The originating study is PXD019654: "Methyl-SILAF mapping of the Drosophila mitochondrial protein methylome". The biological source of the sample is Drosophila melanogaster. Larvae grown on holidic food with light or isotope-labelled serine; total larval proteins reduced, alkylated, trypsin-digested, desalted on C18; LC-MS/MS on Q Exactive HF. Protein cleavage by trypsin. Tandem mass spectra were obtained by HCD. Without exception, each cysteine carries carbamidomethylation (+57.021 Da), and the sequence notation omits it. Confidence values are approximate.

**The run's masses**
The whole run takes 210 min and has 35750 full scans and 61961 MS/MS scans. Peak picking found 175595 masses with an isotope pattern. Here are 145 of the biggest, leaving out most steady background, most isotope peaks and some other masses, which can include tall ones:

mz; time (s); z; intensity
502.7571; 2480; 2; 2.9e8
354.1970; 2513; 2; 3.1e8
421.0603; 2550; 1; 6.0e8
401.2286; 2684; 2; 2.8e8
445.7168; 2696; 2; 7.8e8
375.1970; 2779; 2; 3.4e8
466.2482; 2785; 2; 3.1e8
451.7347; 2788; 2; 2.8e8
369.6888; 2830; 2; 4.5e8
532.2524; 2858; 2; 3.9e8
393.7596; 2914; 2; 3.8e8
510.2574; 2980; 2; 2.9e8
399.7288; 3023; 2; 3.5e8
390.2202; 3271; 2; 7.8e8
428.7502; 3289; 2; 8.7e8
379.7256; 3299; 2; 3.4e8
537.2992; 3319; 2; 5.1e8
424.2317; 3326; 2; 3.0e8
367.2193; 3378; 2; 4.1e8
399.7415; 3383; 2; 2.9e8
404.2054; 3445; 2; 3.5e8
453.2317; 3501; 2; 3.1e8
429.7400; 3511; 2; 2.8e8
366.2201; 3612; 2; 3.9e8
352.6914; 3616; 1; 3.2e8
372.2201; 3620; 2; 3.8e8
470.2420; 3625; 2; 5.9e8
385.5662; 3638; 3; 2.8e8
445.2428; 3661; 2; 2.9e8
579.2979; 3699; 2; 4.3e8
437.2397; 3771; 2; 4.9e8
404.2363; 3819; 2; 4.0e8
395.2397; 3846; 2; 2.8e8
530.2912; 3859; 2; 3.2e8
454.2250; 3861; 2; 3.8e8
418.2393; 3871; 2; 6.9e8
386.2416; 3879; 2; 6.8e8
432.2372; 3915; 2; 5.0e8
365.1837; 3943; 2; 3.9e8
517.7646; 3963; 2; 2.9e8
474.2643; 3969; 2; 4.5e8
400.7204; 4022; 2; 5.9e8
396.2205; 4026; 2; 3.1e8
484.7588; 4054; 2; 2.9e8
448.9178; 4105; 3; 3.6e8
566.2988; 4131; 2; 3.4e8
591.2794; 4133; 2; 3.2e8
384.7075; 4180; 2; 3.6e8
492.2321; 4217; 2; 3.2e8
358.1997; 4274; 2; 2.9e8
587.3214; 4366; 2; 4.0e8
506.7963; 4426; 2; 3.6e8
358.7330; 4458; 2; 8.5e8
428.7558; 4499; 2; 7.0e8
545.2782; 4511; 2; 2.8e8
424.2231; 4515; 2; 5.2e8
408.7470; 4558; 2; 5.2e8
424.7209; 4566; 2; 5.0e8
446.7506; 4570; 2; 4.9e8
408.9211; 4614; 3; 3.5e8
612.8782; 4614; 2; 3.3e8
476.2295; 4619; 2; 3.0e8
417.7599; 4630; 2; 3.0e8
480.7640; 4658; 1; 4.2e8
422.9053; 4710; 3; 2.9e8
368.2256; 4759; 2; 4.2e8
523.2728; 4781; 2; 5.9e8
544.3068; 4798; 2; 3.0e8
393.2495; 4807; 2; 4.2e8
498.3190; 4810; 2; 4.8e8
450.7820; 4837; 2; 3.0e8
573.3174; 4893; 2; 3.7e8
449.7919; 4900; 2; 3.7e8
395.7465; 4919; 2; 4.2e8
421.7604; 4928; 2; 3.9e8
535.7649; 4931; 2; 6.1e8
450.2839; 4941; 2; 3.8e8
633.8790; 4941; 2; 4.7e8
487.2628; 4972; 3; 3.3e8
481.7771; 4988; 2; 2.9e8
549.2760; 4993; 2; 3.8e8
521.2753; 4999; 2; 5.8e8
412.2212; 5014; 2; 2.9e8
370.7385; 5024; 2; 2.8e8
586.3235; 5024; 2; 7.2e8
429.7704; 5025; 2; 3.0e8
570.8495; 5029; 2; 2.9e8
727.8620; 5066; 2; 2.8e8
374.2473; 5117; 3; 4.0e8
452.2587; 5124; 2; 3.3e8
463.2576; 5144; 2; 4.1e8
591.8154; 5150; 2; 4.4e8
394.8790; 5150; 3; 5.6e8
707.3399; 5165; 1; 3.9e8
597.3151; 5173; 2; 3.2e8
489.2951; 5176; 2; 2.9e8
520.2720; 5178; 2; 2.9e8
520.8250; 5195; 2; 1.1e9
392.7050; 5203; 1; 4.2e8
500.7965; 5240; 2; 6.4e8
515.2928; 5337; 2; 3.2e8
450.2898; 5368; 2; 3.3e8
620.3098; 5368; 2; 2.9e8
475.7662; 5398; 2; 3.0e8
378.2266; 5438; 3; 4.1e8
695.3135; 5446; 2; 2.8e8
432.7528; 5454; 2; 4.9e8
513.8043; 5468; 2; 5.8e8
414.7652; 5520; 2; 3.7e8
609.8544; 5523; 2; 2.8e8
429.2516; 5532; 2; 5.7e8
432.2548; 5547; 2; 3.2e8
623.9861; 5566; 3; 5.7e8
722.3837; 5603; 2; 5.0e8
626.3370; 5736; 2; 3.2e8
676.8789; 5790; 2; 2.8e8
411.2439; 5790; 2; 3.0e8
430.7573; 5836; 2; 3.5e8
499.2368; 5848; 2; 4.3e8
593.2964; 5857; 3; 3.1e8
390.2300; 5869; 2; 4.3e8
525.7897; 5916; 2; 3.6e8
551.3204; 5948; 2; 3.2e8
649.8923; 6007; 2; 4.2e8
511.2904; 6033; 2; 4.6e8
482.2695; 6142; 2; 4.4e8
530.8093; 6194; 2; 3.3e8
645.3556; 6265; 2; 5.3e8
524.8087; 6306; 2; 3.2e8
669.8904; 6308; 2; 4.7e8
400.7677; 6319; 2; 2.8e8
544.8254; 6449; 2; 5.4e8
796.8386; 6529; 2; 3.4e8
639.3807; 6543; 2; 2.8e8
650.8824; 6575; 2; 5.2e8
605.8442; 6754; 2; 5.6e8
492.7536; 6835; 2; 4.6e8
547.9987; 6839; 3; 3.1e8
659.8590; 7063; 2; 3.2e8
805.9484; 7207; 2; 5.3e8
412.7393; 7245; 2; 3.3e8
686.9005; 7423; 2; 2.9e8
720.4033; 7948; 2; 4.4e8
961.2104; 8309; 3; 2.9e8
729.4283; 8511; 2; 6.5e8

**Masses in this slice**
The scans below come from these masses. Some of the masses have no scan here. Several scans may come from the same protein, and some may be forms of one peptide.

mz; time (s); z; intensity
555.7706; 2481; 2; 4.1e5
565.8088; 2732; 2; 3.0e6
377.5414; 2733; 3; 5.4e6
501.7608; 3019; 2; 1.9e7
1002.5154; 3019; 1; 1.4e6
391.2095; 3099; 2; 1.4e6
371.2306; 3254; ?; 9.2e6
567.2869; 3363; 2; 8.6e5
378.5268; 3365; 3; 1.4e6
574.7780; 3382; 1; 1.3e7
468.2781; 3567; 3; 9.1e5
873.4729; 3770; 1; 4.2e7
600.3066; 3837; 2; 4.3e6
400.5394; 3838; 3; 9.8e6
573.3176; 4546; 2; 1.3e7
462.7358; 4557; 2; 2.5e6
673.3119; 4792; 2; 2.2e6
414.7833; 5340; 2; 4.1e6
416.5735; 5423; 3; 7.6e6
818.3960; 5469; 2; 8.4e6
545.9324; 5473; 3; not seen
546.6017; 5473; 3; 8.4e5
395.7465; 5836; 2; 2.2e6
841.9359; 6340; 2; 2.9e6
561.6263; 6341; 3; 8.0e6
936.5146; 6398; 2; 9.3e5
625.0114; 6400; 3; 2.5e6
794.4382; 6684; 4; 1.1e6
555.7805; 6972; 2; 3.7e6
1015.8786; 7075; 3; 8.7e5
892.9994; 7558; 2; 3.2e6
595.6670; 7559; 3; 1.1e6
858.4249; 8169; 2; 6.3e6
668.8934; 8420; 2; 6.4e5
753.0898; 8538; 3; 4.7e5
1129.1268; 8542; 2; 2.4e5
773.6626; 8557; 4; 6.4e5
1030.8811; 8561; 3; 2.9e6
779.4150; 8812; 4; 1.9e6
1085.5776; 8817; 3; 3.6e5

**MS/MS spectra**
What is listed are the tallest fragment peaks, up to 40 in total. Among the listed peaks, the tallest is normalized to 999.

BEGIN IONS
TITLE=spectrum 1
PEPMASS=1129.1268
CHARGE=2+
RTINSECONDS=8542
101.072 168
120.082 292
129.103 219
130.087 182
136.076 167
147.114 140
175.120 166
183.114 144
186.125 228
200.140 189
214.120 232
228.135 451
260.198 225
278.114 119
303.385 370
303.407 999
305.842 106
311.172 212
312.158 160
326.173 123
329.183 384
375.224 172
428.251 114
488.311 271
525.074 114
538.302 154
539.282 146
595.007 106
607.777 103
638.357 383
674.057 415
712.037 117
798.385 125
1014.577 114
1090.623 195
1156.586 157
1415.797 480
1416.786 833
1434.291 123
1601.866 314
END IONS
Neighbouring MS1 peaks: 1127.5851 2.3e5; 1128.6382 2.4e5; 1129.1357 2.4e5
Match: QVTLNVGQPLDLNDFILDLK isolated at M+2
ID confidence: very likely
Protein: Tafazzin (Taz, Q9V6G5)
Fragment assignments:
- 1415.797: y12
- 228.135: b2
- 329.183: b3
- 638.357: b6-NH3
- 120.082: imm. F
- 488.311: y4
- 214.120: NV internal
- 186.125: NV-CO internal
- 260.198: y2
- 129.103: y1-H2O
- 311.172: b3-H2O
- 1090.623: y9
- 200.140: a2
- 130.087: y1-NH3
- 375.224: y3
- 101.072: a1
- 312.158: b3-NH3
- 538.302: b5-H2O
- 539.282: b5-NH3
- 147.114: y1
- 326.173: PLD internal
- 428.251: VTLN internal

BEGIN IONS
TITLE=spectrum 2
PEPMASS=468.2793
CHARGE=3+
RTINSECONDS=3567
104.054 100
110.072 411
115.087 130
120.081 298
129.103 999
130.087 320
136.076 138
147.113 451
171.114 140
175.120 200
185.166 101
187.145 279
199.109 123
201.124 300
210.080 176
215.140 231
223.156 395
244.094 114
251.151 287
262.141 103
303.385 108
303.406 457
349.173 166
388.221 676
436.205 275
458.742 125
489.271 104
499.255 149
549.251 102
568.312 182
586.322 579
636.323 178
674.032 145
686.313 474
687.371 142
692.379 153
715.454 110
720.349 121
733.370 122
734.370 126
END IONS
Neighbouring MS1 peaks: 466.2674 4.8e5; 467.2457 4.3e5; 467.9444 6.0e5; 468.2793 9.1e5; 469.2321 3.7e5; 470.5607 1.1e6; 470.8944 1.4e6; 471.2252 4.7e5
Match: KKITPFTPTPGSK isolated at M+1
ID confidence: near certain
Protein: Iron-sulfur clusters transporter ABCB7, mitochondrial (ABCB7, Q9W0C5)
Fragment assignments:
- 129.103: b2^2
- 388.221: y4
- 586.322: y6
- 147.113: y1
- 130.087: y1-NH3
- 120.081: imm. F
- 568.312: y6-H2O
- 687.371: y7
- 715.454: b6
- 489.271: y5

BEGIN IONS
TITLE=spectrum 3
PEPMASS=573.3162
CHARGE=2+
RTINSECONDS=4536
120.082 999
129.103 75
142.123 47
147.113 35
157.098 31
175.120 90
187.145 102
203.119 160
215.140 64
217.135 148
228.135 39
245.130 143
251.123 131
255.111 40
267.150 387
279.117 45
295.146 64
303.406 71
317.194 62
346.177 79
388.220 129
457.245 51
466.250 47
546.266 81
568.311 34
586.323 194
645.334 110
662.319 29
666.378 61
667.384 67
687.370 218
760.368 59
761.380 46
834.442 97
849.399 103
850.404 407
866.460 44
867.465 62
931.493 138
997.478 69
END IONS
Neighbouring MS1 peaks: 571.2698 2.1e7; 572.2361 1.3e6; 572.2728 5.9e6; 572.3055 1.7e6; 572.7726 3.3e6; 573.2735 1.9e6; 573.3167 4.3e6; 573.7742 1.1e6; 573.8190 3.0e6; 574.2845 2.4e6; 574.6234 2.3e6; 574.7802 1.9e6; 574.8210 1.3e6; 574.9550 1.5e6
Match: ITPFTPTPGSK
ID confidence: near certain
Protein: Iron-sulfur clusters transporter ABCB7, mitochondrial (ABCB7, Q9W0C5)
Fragment assignments:
- 120.082: imm. F
- 687.370: y7
- 586.323: y6
- 217.135: PF-CO internal
- 245.130: PF internal
- 931.493: y9
- 388.220: y4
- 187.145: a2
- 834.442: y8
- 346.177: TPF internal
- 129.103: y1-H2O
- 215.140: b2
- 457.245: y9-H2O^2
- 466.250: y9^2
- 147.113: y1
- 568.311: y6-H2O

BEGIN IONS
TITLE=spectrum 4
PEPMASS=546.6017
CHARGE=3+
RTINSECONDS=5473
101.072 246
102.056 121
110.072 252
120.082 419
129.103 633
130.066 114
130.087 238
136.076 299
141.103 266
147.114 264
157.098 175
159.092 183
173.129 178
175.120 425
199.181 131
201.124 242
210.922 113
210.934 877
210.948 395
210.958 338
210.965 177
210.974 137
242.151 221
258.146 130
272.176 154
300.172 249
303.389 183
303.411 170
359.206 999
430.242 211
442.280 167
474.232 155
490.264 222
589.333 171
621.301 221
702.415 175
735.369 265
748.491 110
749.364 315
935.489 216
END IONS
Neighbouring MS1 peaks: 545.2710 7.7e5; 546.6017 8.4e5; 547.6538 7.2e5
Match: LWETQTQQFDPSR isolated at M+2
ID confidence: near certain
Protein: Iron-sulfur clusters transporter ABCB7, mitochondrial (ABCB7, Q9W0C5)
Fragment assignments:
- 359.206: y3
- 175.120: y1
- 120.082: imm. F
- 749.364: y6
- 300.172: b2
- 101.072: imm. Q
- 621.301: y5
- 159.092: imm. W
- 474.232: y4
- 272.176: a2
- 102.056: imm. E

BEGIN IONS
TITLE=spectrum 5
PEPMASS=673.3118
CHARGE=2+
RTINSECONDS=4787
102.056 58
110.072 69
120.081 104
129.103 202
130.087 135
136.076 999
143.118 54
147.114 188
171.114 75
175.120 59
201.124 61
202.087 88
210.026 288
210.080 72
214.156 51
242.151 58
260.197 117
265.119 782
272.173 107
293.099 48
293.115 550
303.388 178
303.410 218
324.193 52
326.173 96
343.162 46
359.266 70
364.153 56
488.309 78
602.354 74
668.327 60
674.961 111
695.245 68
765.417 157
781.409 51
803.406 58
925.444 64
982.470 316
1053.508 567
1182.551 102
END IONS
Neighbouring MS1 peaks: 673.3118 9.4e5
Match: YEAGCYNEVLK
ID confidence: near certain
Protein: Iron-sulfur clusters transporter ABCB7, mitochondrial (ABCB7, Q9W0C5)
Fragment assignments:
- 136.076: imm. Y
- 265.119: a2
- 1053.508: y9
- 293.115: b2
- 982.470: y8
- 129.103: y1-H2O
- 147.114: y1
- 765.417: y6
- 130.087: y1-NH3
- 260.197: y2
- 1182.551: y10
- 488.309: y4
- 602.354: y5
- 359.266: y3
- 925.444: y7
- 102.056: imm. E
- 364.153: b3
- 343.162: NEV internal

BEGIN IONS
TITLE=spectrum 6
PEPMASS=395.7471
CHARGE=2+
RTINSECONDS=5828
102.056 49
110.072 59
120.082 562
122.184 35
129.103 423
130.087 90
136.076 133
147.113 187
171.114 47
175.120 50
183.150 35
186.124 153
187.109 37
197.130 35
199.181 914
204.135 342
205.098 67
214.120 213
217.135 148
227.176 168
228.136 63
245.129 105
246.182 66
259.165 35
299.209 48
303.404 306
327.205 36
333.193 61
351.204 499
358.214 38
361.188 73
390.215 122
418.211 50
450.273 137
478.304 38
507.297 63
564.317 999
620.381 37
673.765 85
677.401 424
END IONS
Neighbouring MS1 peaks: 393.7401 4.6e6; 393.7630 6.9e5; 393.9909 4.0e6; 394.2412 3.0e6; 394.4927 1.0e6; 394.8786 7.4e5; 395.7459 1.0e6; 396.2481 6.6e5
Match: LLGGVFGK
ID confidence: near certain
Protein: Iron-sulfur clusters transporter ABCB7, mitochondrial (ABCB7, Q9W0C5)
Fragment assignments:
- 564.317: y6
- 199.181: a2
- 120.082: imm. F
- 351.204: y3
- 677.401: y7
- 129.103: y1-H2O
- 204.135: y2
- 214.120: GGV internal
- 147.113: y1
- 227.176: b2
- 186.124: y2-H2O
- 450.273: y4
- 130.087: y1-NH3
- 361.188: GGVF internal
- 205.098: FG internal
- 228.136: LGG internal
- 507.297: y5
- 333.193: y3-H2O
- 171.114: LG internal
- 187.109: y2-NH3
- 327.205: LGGV internal

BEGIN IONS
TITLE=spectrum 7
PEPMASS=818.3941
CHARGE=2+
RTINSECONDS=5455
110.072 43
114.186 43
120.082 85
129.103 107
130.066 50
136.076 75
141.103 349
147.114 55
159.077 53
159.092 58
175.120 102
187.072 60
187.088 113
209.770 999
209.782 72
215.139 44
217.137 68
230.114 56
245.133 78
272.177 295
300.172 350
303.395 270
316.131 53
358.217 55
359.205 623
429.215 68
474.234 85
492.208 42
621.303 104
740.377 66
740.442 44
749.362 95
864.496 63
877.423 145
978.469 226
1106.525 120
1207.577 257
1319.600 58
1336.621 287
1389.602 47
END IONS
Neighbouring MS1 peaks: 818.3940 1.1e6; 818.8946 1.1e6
Match: LWETQTQQFDPSR
ID confidence: near certain
Protein: Iron-sulfur clusters transporter ABCB7, mitochondrial (ABCB7, Q9W0C5)
Fragment assignments:
- 359.205: y3
- 300.172: b2
- 272.177: a2
- 1336.621: y11
- 1207.577: y10
- 978.469: y8
- 877.423: y7
- 1106.525: y9
- 621.303: y5
- 175.120: y1
- 749.362: y6
- 474.234: y4
- 120.082: imm. F
- 429.215: b3
- 1319.600: y11-NH3
- 159.092: imm. W
- 230.114: TQ internal
- 316.131: WE internal

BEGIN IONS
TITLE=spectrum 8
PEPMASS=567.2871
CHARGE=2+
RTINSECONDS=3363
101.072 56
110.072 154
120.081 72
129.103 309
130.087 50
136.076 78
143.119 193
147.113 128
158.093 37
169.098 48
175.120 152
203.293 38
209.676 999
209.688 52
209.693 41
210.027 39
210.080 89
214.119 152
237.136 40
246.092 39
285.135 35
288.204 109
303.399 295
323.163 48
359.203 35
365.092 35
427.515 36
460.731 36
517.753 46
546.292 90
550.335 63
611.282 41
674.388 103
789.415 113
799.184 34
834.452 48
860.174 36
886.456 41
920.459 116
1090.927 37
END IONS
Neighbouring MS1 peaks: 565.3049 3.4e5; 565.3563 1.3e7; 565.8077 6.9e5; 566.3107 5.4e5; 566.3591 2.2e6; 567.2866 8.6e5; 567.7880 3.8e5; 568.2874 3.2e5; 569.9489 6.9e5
Match: VNMDKEELR
ID confidence: near certain
Protein: Tafazzin (Taz, Q9V6G5)
Fragment assignments:
- 175.120: y1
- 214.119: b2
- 920.459: y7
- 789.415: y6
- 288.204: y2
- 674.388: y5
- 546.292: y4
- 517.753: y8^2
- 158.093: y1-NH3
- 460.731: y7^2

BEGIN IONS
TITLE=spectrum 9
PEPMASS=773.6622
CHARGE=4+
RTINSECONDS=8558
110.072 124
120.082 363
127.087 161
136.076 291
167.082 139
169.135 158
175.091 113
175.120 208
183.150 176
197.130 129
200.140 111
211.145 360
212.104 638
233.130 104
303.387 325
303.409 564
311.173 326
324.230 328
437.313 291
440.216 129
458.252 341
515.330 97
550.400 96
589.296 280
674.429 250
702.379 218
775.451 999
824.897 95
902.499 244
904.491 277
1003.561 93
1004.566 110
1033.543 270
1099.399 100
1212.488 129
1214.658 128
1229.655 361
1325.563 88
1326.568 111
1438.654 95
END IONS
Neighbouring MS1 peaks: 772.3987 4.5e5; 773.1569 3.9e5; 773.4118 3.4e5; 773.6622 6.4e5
Match: IPIILPMWHEGMDDLLPNVEPYVIQR isolated at M+3
ID confidence: very likely
Protein: Tafazzin (Taz, Q9V6G5)
Fragment assignments:
- 775.451: y6
- 211.145: b2
- 324.230: b3
- 311.173: PNV internal
- 136.076: imm. Y
- 437.313: b4
- 904.491: y7
- 175.120: y1
- 183.150: a2
- 440.216: PNVE internal
- 1214.658: y10
- 110.072: imm. H
- 1004.566: y8 isotope
- 515.330: y4
- 550.400: b5
- 824.897: b14^2
- 1003.561: y8

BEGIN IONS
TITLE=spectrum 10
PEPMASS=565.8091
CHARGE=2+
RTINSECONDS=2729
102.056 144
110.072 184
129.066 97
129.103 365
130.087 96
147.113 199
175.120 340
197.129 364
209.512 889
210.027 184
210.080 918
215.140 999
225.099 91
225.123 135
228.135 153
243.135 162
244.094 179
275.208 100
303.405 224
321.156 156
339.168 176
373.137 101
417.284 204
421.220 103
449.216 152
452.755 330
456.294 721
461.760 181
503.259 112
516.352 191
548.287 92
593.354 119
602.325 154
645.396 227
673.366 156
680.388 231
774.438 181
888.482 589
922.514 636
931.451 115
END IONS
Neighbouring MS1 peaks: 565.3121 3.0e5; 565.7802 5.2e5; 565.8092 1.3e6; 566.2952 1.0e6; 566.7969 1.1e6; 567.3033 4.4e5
Match: EINEEVAAKK
ID confidence: near certain
Protein: Iron-sulfur clusters transporter ABCB7, mitochondrial (ABCB7, Q9W0C5)
Fragment assignments:
- 215.140: a2
- 888.482: y8
- 129.103: y1-H2O
- 645.396: y6
- 417.284: y4
- 147.113: y1
- 516.352: y5
- 774.438: y7
- 339.168: b3-H2O
- 243.135: b2
- 102.056: a1
- 225.123: b2-H2O
- 373.137: NEE internal
- 275.208: y2
- 130.087: y1-NH3

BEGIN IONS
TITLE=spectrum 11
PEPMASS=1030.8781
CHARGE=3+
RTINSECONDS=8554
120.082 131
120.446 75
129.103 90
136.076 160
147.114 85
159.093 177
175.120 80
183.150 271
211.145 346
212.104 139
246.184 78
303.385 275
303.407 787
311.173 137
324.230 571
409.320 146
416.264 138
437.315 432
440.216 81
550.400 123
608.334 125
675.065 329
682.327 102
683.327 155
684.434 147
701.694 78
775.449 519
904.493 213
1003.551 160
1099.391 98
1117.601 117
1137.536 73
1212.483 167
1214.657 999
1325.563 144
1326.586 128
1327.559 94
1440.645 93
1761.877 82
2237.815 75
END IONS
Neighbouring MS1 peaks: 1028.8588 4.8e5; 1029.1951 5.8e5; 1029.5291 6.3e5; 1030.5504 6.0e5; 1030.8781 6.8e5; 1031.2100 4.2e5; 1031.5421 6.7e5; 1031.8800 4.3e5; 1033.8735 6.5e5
Match: IPIILPMWHEGMDDLLPNVEPYVIQR isolated at M+2
ID confidence: very likely
Protein: Tafazzin (Taz, Q9V6G5)
Fragment assignments:
- 1214.657: y10
- 324.230: b3
- 775.449: y6
- 437.315: b4
- 211.145: b2
- 183.150: a2
- 904.493: y7
- 159.093: imm. W
- 136.076: imm. Y
- 409.320: a4
- 212.104: PN internal
- 416.264: y3
- 311.173: PNV internal
- 550.400: b5
- 1117.601: y9
- 1761.877: b15
- 440.216: PNVE internal
- 175.120: y1

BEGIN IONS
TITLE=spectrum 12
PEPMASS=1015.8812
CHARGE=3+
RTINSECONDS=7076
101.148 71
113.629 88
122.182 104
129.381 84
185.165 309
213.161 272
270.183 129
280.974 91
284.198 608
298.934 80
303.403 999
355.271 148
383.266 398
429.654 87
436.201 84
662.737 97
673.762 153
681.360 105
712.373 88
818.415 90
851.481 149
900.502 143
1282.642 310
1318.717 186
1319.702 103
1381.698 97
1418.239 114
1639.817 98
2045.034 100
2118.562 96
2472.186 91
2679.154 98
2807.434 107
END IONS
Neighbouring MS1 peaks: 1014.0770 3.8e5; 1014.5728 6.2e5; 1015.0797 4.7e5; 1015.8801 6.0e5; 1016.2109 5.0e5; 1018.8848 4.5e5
Match: VIAVVPQ(+0.98)DSVLFHNTIEHNIHYGNLSK
ID confidence: long shot
Next best: VIAVVPQDSVLFHNTIEHNIHYGNLSK isolated at M+1 [long shot]; VIAVVPQDSVLFHN(+0.98)TIEHNIHYGNLSK [long shot]; VIAVVPQDSVLFHNTIEHN(+0.98)IHYGNLSK [long shot]
The extra dalton could be deamidation or an isotope peak.
Protein: Iron-sulfur clusters transporter ABCB7, mitochondrial (ABCB7, Q9W0C5)
Fragment assignments for the first candidate:
- 284.198: b3
- 383.266: b4
- 1282.642: y22^2
- 185.165: a2
- 213.161: b2
- 355.271: a4
- 270.183: AVV internal
- 681.360: y6
- 1639.817: y14
- 1381.698: y24^2
- 818.415: y7

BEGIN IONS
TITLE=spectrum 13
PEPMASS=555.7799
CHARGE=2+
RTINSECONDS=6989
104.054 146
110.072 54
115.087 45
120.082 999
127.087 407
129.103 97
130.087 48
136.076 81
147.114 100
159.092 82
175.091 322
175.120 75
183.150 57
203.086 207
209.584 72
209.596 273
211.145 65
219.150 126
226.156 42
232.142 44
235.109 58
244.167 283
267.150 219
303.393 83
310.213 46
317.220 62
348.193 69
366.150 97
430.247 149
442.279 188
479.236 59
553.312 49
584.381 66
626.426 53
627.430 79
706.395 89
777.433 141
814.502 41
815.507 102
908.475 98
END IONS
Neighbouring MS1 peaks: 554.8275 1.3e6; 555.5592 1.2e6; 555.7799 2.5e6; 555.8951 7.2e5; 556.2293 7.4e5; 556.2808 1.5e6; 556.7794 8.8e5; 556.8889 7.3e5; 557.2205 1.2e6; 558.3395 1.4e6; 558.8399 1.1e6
Match: AMMAYIWPK
ID confidence: near certain
Protein: Iron-sulfur clusters transporter ABCB7, mitochondrial (ABCB7, Q9W0C5)
Fragment assignments:
- 175.091: a2
- 244.167: y2
- 203.086: b2
- 430.247: y3
- 104.054: imm. M
- 777.433: y6
- 147.114: y1
- 908.475: y7
- 129.103: y1-H2O
- 366.150: MAY internal
- 706.395: y5
- 159.092: imm. W
- 136.076: imm. Y
- 348.193: AYI internal
- 479.236: MAYI internal
- 130.087: y1-NH3
- 226.156: y2-H2O

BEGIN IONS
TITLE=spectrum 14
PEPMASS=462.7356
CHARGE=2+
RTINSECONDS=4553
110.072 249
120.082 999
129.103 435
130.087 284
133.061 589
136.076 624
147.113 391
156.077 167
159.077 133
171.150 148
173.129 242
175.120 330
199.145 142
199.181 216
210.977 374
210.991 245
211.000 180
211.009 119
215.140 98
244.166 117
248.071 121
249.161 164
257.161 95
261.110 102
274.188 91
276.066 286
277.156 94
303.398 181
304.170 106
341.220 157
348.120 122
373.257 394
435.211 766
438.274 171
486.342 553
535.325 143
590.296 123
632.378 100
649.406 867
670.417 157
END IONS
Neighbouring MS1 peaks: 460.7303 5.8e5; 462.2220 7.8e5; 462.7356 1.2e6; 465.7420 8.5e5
Match: DCYIVVR
ID confidence: near certain
Protein: Ribosomal protein (mRpL36, Q9I7Q9)
Fragment assignments:
- 649.406: y5
- 136.076: imm. Y
- 486.342: y4
- 373.257: y3
- 175.120: y1
- 276.066: b2
- 248.071: a2
- 632.378: y5-NH3
- 257.161: y2-NH3
- 274.188: y2

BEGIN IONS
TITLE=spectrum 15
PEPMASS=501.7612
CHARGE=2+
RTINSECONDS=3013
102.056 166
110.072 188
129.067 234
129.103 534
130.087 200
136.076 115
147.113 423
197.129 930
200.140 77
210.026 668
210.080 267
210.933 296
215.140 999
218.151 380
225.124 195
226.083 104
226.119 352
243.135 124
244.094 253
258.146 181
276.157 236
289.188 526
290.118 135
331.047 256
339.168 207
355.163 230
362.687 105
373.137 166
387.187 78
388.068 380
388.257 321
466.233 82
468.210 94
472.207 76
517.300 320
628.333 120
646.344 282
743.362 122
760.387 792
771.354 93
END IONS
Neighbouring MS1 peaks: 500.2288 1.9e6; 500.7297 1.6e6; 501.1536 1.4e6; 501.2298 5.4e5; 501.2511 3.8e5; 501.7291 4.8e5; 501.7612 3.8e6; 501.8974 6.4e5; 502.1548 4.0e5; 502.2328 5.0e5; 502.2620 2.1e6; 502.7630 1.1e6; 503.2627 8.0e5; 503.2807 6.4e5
Relative to scan 10, this peptide measures about 128.10 Da lighter. Recurring here: that scan's b2 and y1. Shifted by that mass: scan 10's y4 to 289.188 (y3 here), y5 to 388.257 (y4 here), y6 to 517.300 (y5 here), y7 to 646.344 (y6 here), y8 to 760.387 (y7 here).
Match: EINEEVAAK
ID confidence: near certain
Protein: Iron-sulfur clusters transporter ABCB7, mitochondrial (ABCB7, Q9W0C5)
Fragment assignments:
- 215.140: a2
- 760.387: y7
- 129.103: y1-H2O
- 289.188: y3
- 147.113: y1
- 218.151: y2
- 388.257: y4
- 517.300: y5
- 646.344: y6
- 244.094: NE internal
- 339.168: b3-H2O
- 130.087: y1-NH3
- 225.124: b2-H2O
- 373.137: NEE internal
- 102.056: a1
- 243.135: b2
- 743.362: y7-NH3
- 628.333: y6-H2O
- 226.083: NE-H2O internal
- 468.210: b4-H2O
- 200.140: y2-H2O
- 472.207: NEEV internal

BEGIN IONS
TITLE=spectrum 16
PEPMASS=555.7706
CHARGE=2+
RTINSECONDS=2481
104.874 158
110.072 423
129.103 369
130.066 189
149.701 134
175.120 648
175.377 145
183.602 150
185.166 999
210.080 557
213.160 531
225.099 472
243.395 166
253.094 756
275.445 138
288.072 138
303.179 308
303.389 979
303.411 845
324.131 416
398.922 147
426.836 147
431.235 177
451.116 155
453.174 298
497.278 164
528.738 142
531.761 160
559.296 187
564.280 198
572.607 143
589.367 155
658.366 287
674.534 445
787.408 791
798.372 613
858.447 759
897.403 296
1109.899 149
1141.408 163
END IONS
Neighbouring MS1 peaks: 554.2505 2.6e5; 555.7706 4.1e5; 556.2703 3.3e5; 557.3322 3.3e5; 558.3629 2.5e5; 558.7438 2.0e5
Match: (+27.99)-SHAEVQNAAR
ID confidence: toss-up
Next best: S(+27.99)HAEVQNAAR [long shot]
The site of the modification is ambiguous.
Protein: Iron-sulfur clusters transporter ABCB7, mitochondrial (ABCB7, Q9W0C5)
Fragment assignments for the first candidate:
- 787.408: y7
- 858.447: y8
- 253.094: b2
- 175.120: y1
- 225.099: a2
- 110.072: imm. H
- 324.131: b3
- 453.174: b4
- 658.366: y6
- 559.296: y5
- 431.235: y4

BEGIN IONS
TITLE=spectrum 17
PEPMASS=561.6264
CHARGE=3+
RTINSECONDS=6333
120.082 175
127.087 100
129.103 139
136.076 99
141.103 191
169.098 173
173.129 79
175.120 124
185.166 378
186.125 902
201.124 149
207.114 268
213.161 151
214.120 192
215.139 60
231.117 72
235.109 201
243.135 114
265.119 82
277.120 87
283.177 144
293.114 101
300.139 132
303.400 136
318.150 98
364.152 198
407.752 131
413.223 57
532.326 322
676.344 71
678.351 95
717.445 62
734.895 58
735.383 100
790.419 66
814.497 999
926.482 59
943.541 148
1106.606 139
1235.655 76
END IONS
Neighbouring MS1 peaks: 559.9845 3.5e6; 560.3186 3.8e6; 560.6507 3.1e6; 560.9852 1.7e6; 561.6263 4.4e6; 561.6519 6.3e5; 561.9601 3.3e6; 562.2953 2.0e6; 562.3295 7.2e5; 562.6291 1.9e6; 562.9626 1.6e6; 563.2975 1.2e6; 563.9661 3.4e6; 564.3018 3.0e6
Match: NVSFEYEPGKPIFR
ID confidence: near certain
Protein: Iron-sulfur clusters transporter ABCB7, mitochondrial (ABCB7, Q9W0C5)
Fragment assignments:
- 814.497: y7
- 186.125: a2
- 532.326: y4
- 207.114: SF-CO internal
- 235.109: SF internal
- 364.152: SFE internal
- 214.120: b2
- 120.082: imm. F
- 943.541: y8
- 283.177: PGK internal
- 1106.606: y9
- 407.752: y7^2
- 175.120: y1
- 293.114: EY internal
- 735.383: y12^2
- 136.076: imm. Y
- 277.120: FE internal
- 265.119: EY-CO internal
- 1235.655: y10
- 717.445: y6

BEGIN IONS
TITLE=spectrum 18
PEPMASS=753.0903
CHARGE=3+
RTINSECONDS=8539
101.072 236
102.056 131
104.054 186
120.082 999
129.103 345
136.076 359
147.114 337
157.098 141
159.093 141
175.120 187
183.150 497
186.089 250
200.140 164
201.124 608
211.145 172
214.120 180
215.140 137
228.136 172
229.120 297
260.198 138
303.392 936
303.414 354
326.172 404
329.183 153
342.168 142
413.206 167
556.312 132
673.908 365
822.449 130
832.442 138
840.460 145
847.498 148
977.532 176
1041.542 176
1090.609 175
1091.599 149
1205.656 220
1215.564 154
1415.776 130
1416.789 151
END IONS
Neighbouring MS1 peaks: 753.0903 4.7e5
Match: QVTLNVGQPLDLNDFILDLK isolated at M+2
ID confidence: very likely
Protein: Tafazzin (Taz, Q9V6G5)
Fragment assignments:
- 120.082: imm. F
- 326.172: PLD internal
- 129.103: y1-H2O
- 147.114: y1
- 101.072: a1
- 1205.656: y10
- 977.532: y8
- 1090.609: y9
- 228.136: b2
- 200.140: a2
- 329.183: b3
- 1416.789: y12 isotope
- 840.460: b8
- 260.198: y2
- 556.312: b5
- 1415.776: y12
- 822.449: b8-H2O

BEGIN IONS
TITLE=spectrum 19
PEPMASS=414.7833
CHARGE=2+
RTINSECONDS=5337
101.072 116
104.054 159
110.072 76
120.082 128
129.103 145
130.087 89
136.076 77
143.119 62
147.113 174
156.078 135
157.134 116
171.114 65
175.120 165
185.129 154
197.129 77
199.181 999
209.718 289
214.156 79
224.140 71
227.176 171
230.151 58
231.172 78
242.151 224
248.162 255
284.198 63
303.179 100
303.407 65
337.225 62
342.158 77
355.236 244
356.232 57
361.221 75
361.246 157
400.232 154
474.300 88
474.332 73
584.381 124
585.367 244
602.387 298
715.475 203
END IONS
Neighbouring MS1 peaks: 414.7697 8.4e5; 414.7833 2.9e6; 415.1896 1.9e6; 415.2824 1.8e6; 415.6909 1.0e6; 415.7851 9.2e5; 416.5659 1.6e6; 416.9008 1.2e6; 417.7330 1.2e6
Match: LIQLITK
ID confidence: near certain
Protein: Tafazzin (Taz, Q9V6G5)
Fragment assignments:
- 199.181: a2
- 602.387: y5
- 248.162: y2
- 585.367: y5-NH3
- 355.236: b3
- 242.151: IQ internal
- 715.475: y6
- 147.113: y1
- 227.176: b2
- 361.246: y3
- 129.103: y1-H2O
- 584.381: y5-H2O
- 101.072: imm. Q
- 130.087: y1-NH3
- 214.156: IQ-CO internal
- 474.332: y4
- 337.225: b3-H2O
- 230.151: y2-H2O

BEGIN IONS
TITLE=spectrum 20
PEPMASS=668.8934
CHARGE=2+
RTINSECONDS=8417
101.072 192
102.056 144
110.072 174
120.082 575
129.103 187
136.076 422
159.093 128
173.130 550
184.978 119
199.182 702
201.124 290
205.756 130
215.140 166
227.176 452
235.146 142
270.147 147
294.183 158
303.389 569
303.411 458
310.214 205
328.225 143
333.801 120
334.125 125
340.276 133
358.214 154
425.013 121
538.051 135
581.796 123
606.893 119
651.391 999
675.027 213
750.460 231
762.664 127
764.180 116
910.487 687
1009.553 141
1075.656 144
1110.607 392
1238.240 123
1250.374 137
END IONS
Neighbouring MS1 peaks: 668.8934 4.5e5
Match: LLTVCVPFLFK
ID confidence: near certain
Protein: Iron-sulfur clusters transporter ABCB7, mitochondrial (ABCB7, Q9W0C5)
Fragment assignments:
- 651.391: y5
- 199.182: a2
- 910.487: y7
- 120.082: imm. F
- 173.130: TV-CO internal
- 227.176: b2
- 1110.607: y9
- 201.124: TV internal
- 750.460: y6
- 310.214: b3-H2O
- 129.103: y1-H2O
- 215.140: LT internal
- 294.183: y2
- 358.214: PFL internal
- 328.225: b3
- 1009.553: y8

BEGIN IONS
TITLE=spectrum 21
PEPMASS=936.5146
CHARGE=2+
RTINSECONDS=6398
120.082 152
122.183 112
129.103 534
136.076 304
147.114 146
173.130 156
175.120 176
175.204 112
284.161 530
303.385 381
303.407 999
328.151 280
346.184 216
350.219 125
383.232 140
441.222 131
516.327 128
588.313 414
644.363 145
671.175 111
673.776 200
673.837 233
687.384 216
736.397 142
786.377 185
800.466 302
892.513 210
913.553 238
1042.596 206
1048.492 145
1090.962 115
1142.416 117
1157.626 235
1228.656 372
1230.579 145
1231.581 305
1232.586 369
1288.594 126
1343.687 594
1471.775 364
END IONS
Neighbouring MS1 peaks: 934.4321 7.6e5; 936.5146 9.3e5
Match: LSTVKDADEILVLENGR
ID confidence: near certain
Protein: Iron-sulfur clusters transporter ABCB7, mitochondrial (ABCB7, Q9W0C5)
Fragment assignments:
- 1343.687: y12
- 284.161: b3-H2O
- 588.313: y5
- 1228.656: y11
- 1471.775: y13
- 800.466: y7
- 913.553: y8
- 1157.626: y10
- 346.184: y3
- 687.384: y6
- 1042.596: y9
- 175.120: y1
- 173.130: a2
- 644.363: b6
- 736.397: y13^2
- 383.232: b4-H2O

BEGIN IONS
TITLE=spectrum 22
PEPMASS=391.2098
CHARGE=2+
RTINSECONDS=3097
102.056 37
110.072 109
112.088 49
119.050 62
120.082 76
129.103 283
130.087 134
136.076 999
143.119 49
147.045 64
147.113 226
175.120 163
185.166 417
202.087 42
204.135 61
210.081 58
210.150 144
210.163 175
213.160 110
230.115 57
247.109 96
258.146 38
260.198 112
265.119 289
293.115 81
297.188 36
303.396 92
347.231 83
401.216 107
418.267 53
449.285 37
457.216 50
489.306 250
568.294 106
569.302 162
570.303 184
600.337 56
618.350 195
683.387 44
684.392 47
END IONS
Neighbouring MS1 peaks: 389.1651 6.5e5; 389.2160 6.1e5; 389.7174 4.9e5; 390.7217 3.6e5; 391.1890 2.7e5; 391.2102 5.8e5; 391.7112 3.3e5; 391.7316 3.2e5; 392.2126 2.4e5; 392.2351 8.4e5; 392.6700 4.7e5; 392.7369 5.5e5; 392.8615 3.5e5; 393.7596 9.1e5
Match: YEAASLK
ID confidence: near certain
Protein: Iron-sulfur clusters transporter ABCB7, mitochondrial (ABCB7, Q9W0C5)
Fragment assignments:
- 136.076: imm. Y
- 265.119: a2
- 129.103: y1-H2O
- 489.306: y5
- 147.113: y1
- 618.350: y6
- 130.087: y1-NH3
- 260.198: y2
- 347.231: y3
- 293.115: b2
- 230.115: AAS internal
- 600.337: y6-H2O
- 418.267: y4
- 102.056: imm. E

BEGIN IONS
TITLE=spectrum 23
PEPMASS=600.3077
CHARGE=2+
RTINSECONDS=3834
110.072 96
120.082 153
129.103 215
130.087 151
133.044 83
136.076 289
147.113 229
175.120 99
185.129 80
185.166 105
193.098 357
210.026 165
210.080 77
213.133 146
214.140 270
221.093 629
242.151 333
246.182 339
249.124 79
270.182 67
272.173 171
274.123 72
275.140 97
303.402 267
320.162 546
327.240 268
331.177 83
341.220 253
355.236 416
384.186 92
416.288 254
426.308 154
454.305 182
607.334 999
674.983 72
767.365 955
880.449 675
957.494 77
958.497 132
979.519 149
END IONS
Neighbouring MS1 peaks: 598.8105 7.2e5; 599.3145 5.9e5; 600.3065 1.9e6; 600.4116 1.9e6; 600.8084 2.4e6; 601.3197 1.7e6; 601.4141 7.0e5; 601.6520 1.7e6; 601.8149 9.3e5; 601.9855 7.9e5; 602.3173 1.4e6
Match: GYVICPTHPR
ID confidence: near certain
Protein: Ribosomal protein (mRpL36, Q9I7Q9)
Fragment assignments:
- 607.334: y5
- 767.365: y6
- 880.449: y7
- 221.093: b2
- 320.162: b3
- 193.098: a2
- 136.076: imm. Y
- 272.173: y2
- 979.519: y8
- 175.120: y1
- 110.072: imm. H
- 384.186: y6^2
- 133.044: imm. C(cam)
- 274.123: IC internal

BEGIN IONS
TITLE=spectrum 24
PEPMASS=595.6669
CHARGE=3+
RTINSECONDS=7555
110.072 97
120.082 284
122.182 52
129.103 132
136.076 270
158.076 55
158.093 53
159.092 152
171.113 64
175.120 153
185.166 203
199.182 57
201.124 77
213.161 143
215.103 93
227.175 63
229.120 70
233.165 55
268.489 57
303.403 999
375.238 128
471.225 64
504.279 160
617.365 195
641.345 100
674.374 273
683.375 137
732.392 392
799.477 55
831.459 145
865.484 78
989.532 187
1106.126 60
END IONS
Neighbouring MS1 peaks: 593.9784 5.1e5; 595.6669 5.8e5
Match: VLIGGQDISAVDLESLR
ID confidence: near certain
Protein: Iron-sulfur clusters transporter ABCB7, mitochondrial (ABCB7, Q9W0C5)
Fragment assignments:
- 732.392: y6
- 185.166: a2
- 617.365: y5
- 989.532: y9
- 504.279: y4
- 175.120: y1
- 831.459: y7
- 213.161: b2
- 683.375: b7
- 375.238: y3
- 865.484: b9-H2O
- 158.093: y1-NH3

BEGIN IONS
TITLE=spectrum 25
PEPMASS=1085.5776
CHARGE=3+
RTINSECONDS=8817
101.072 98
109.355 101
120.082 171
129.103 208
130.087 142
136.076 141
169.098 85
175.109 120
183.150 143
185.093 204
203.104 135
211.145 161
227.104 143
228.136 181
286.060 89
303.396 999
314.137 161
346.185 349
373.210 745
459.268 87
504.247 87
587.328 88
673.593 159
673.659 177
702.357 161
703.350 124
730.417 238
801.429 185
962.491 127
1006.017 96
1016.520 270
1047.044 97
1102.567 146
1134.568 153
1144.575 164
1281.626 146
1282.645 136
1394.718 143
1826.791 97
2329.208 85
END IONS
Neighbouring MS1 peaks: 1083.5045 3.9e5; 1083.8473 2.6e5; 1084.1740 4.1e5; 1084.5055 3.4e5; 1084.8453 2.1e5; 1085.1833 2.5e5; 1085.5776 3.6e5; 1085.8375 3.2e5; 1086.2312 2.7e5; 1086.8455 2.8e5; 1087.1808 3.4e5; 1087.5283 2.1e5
Match: INLFEILGDQVPSEVINNLQSQVDQIGRN isolated at M+2
ID confidence: very likely
Protein: Uncharacterized protein, isoform A (Dmel\CG17127, Q9VKQ2)
Fragment assignments:
- 346.185: y3
- 1016.520: y9
- 730.417: b6
- 801.429: y7
- 228.136: b2
- 120.082: imm. F
- 1144.575: y10
- 702.357: y6
- 314.137: PSE internal
- 101.072: imm. Q
- 1047.044: y19-NH3^2
- 1006.017: y18^2
- 587.328: y5
- 459.268: y4
- 504.247: NLFE internal

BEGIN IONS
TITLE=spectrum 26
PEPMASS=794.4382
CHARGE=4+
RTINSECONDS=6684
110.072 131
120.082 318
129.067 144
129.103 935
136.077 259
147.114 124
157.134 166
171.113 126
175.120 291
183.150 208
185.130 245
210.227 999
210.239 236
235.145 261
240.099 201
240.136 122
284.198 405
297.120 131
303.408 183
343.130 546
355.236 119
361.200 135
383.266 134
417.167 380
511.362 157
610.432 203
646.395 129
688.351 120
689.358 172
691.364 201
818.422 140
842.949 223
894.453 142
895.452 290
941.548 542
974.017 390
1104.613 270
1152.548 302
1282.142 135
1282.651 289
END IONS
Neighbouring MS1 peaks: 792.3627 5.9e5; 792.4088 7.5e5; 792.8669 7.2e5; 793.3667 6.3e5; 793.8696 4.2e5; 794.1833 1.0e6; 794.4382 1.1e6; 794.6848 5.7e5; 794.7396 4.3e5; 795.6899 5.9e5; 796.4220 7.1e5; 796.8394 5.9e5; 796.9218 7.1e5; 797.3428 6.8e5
Match: KVIAVVPQDSVLFHNTIEHNIHYGNLSK isolated at M+2
ID confidence: toss-up
Protein: Iron-sulfur clusters transporter ABCB7, mitochondrial (ABCB7, Q9W0C5), if the peptide is right
Fragment assignments:
- 129.103: y1-H2O
- 120.082: imm. F
- 1282.651: y22^2 isotope
- 136.077: imm. Y
- 610.432: b6
- 511.362: b5
- 818.422: y7
- 1282.142: y22^2
- 110.072: imm. H
- 147.114: y1

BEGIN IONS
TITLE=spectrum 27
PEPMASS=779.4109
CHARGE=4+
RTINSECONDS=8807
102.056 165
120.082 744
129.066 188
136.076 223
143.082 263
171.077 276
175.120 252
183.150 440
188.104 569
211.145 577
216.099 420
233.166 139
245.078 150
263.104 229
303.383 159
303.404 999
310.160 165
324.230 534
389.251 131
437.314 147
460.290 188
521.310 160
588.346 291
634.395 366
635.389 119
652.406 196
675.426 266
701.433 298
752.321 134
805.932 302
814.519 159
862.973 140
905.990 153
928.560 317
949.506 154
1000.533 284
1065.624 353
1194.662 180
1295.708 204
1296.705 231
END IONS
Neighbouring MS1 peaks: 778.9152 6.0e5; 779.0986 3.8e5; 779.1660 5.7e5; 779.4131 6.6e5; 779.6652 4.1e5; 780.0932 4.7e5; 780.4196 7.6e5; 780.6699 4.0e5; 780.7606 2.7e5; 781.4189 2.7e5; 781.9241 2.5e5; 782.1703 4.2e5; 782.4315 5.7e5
Match: NTPILIFDEATSSLDSITEHNILQALTR isolated at M+2
ID confidence: near certain
Protein: Iron-sulfur clusters transporter ABCB7, mitochondrial (ABCB7, Q9W0C5)
Fragment assignments:
- 120.082: imm. F
- 211.145: PI internal
- 188.104: a2
- 324.230: PIL internal
- 183.150: PI-CO internal
- 216.099: b2
- 634.395: b6-H2O
- 1065.624: y9
- 928.560: y8
- 805.932: y14^2
- 701.433: y6
- 588.346: y5
- 175.120: y1
- 1296.705: y11 isotope
- 263.104: FD internal
- 1295.708: y11
- 652.406: b6
- 460.290: y4
- 1194.662: y10
- 102.056: imm. E
- 521.310: b5-H2O
- 814.519: y7
- 949.506: y17^2
- 905.990: y16^2
- 245.078: DE internal
- 437.314: PILI internal
- 389.251: y3

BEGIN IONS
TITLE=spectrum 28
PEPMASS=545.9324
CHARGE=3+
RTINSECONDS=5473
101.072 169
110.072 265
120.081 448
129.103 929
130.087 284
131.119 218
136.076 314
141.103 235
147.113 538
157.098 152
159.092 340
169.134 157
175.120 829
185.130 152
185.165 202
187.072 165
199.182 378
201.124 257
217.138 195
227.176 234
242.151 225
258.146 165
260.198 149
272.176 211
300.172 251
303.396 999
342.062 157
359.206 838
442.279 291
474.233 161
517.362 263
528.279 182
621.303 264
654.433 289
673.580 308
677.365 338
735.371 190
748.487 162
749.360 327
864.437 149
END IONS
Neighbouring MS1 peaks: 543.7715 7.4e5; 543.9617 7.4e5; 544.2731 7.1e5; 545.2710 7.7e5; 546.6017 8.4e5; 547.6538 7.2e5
The same neutral mass as scan 7, in a different charge state and at about the same time. The peaks in common include that scan's b2, y1, y3, y4, y5 and y6.
Match: LWETQTQQFDPSR
ID confidence: near certain
Protein: Iron-sulfur clusters transporter ABCB7, mitochondrial (ABCB7, Q9W0C5)
Fragment assignments:
- 359.206: y3
- 175.120: y1
- 120.081: imm. F
- 159.092: imm. W
- 749.360: y6
- 621.303: y5
- 300.172: b2
- 272.176: a2
- 101.072: imm. Q
- 474.233: y4

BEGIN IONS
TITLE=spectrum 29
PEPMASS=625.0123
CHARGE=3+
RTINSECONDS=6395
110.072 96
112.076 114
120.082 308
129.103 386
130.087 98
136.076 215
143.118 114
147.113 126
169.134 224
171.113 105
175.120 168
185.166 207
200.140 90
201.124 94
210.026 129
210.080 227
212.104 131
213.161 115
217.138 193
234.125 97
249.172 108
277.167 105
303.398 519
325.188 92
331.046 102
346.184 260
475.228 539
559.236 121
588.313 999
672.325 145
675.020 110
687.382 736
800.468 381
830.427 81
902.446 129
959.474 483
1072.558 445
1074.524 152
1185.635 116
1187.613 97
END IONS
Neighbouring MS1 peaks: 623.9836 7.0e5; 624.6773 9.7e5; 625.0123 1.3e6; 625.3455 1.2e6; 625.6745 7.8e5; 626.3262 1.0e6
Match: LSTVKDADEILVLENGR isolated at M+1
ID confidence: near certain
Protein: Iron-sulfur clusters transporter ABCB7, mitochondrial (ABCB7, Q9W0C5)
Fragment assignments:
- 588.313: y5
- 687.382: y6
- 475.228: y4
- 959.474: b9
- 1072.558: b10
- 800.468: y7
- 346.184: y3
- 185.166: LV-CO internal
- 175.120: y1
- 1185.635: b11
- 213.161: LV internal
- 201.124: b2
- 830.427: b8

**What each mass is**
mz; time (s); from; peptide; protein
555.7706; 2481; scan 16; (+27.99)-SHAEVQNAAR (site uncertain); ABCB7
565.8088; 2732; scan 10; EINEEVAAKK; ABCB7
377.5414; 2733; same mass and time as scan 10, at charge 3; EINEEVAAKK; ABCB7
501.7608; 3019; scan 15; EINEEVAAK; ABCB7
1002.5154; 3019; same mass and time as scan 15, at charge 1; EINEEVAAK; ABCB7
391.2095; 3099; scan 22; YEAASLK; ABCB7
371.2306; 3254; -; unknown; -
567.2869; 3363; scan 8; VNMDKEELR; Taz
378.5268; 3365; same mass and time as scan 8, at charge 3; VNMDKEELR; Taz
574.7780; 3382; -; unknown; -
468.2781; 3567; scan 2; KKITPFTPTPGSK isolated at M+1; ABCB7
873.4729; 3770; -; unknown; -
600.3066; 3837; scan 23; GYVICPTHPR; mRpL36
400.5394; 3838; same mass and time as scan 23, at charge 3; GYVICPTHPR; mRpL36
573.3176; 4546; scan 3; ITPFTPTPGSK; ABCB7
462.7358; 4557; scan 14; DCYIVVR; mRpL36
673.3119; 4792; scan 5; YEAGCYNEVLK; ABCB7
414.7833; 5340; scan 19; LIQLITK; Taz
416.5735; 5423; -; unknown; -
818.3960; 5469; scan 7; LWETQTQQFDPSR; ABCB7
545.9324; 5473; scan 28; LWETQTQQFDPSR; ABCB7
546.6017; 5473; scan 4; LWETQTQQFDPSR isolated at M+2; ABCB7
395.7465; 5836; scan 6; LLGGVFGK; ABCB7
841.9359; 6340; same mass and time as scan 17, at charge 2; NVSFEYEPGKPIFR; ABCB7
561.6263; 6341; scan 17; NVSFEYEPGKPIFR; ABCB7
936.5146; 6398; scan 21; LSTVKDADEILVLENGR; ABCB7
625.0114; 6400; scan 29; LSTVKDADEILVLENGR isolated at M+1; ABCB7
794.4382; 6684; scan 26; KVIAVVPQDSVLFHNTIEHNIHYGNLSK isolated at M+2 (uncertain); ABCB7, if the peptide is right
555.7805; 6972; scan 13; AMMAYIWPK; ABCB7
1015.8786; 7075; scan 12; VIAVVPQ(+0.98)DSVLFHNTIEHNIHYGNLSK (uncertain); ABCB7
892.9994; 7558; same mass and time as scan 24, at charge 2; VLIGGQDISAVDLESLR; ABCB7
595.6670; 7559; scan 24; VLIGGQDISAVDLESLR; ABCB7
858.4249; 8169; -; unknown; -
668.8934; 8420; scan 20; LLTVCVPFLFK; ABCB7
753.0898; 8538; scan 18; QVTLNVGQPLDLNDFILDLK isolated at M+2; Taz
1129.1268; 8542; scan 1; QVTLNVGQPLDLNDFILDLK isolated at M+2; Taz
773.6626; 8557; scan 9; IPIILPMWHEGMDDLLPNVEPYVIQR isolated at M+3; Taz
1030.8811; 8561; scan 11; IPIILPMWHEGMDDLLPNVEPYVIQR isolated at M+2; Taz
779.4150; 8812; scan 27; NTPILIFDEATSSLDSITEHNILQALTR isolated at M+2; ABCB7
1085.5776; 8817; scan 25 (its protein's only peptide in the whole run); INLFEILGDQVPSEVINNLQSQVDQIGRN isolated at M+2; Uncharacterized protein, isoform A (Q9VKQ2) (rests on one peptide)

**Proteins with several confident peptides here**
- Scans 1, 8, 9, 11, 18 and 19: 4 peptides of Tafazzin (Taz, Q9V6G5). These scans cover residues 169-175, 272-280, 295-320 and 323-342 of its 378 residues.
- Scans 2, 3, 4, 5, 6, 7, 10, 12, 13, 15, 16, 17, 20, 21, 22, 24, 27, 28 and 29: 16 peptides of Iron-sulfur clusters transporter ABCB7, mitochondrial (ABCB7, Q9W0C5). These scans cover residues 58-78, 141-149, 170-180, 364-374, 376-382, 489-502, 542-558, 560-596, 639-666, 680-696 and 716-738 of its 743 residues. Scan 26 may belong here too.
- Scans 14 and 23: 2 peptides of Ribosomal protein (mRpL36, Q9I7Q9). These scans cover residues 82-88 and 92-101 of its 128 residues.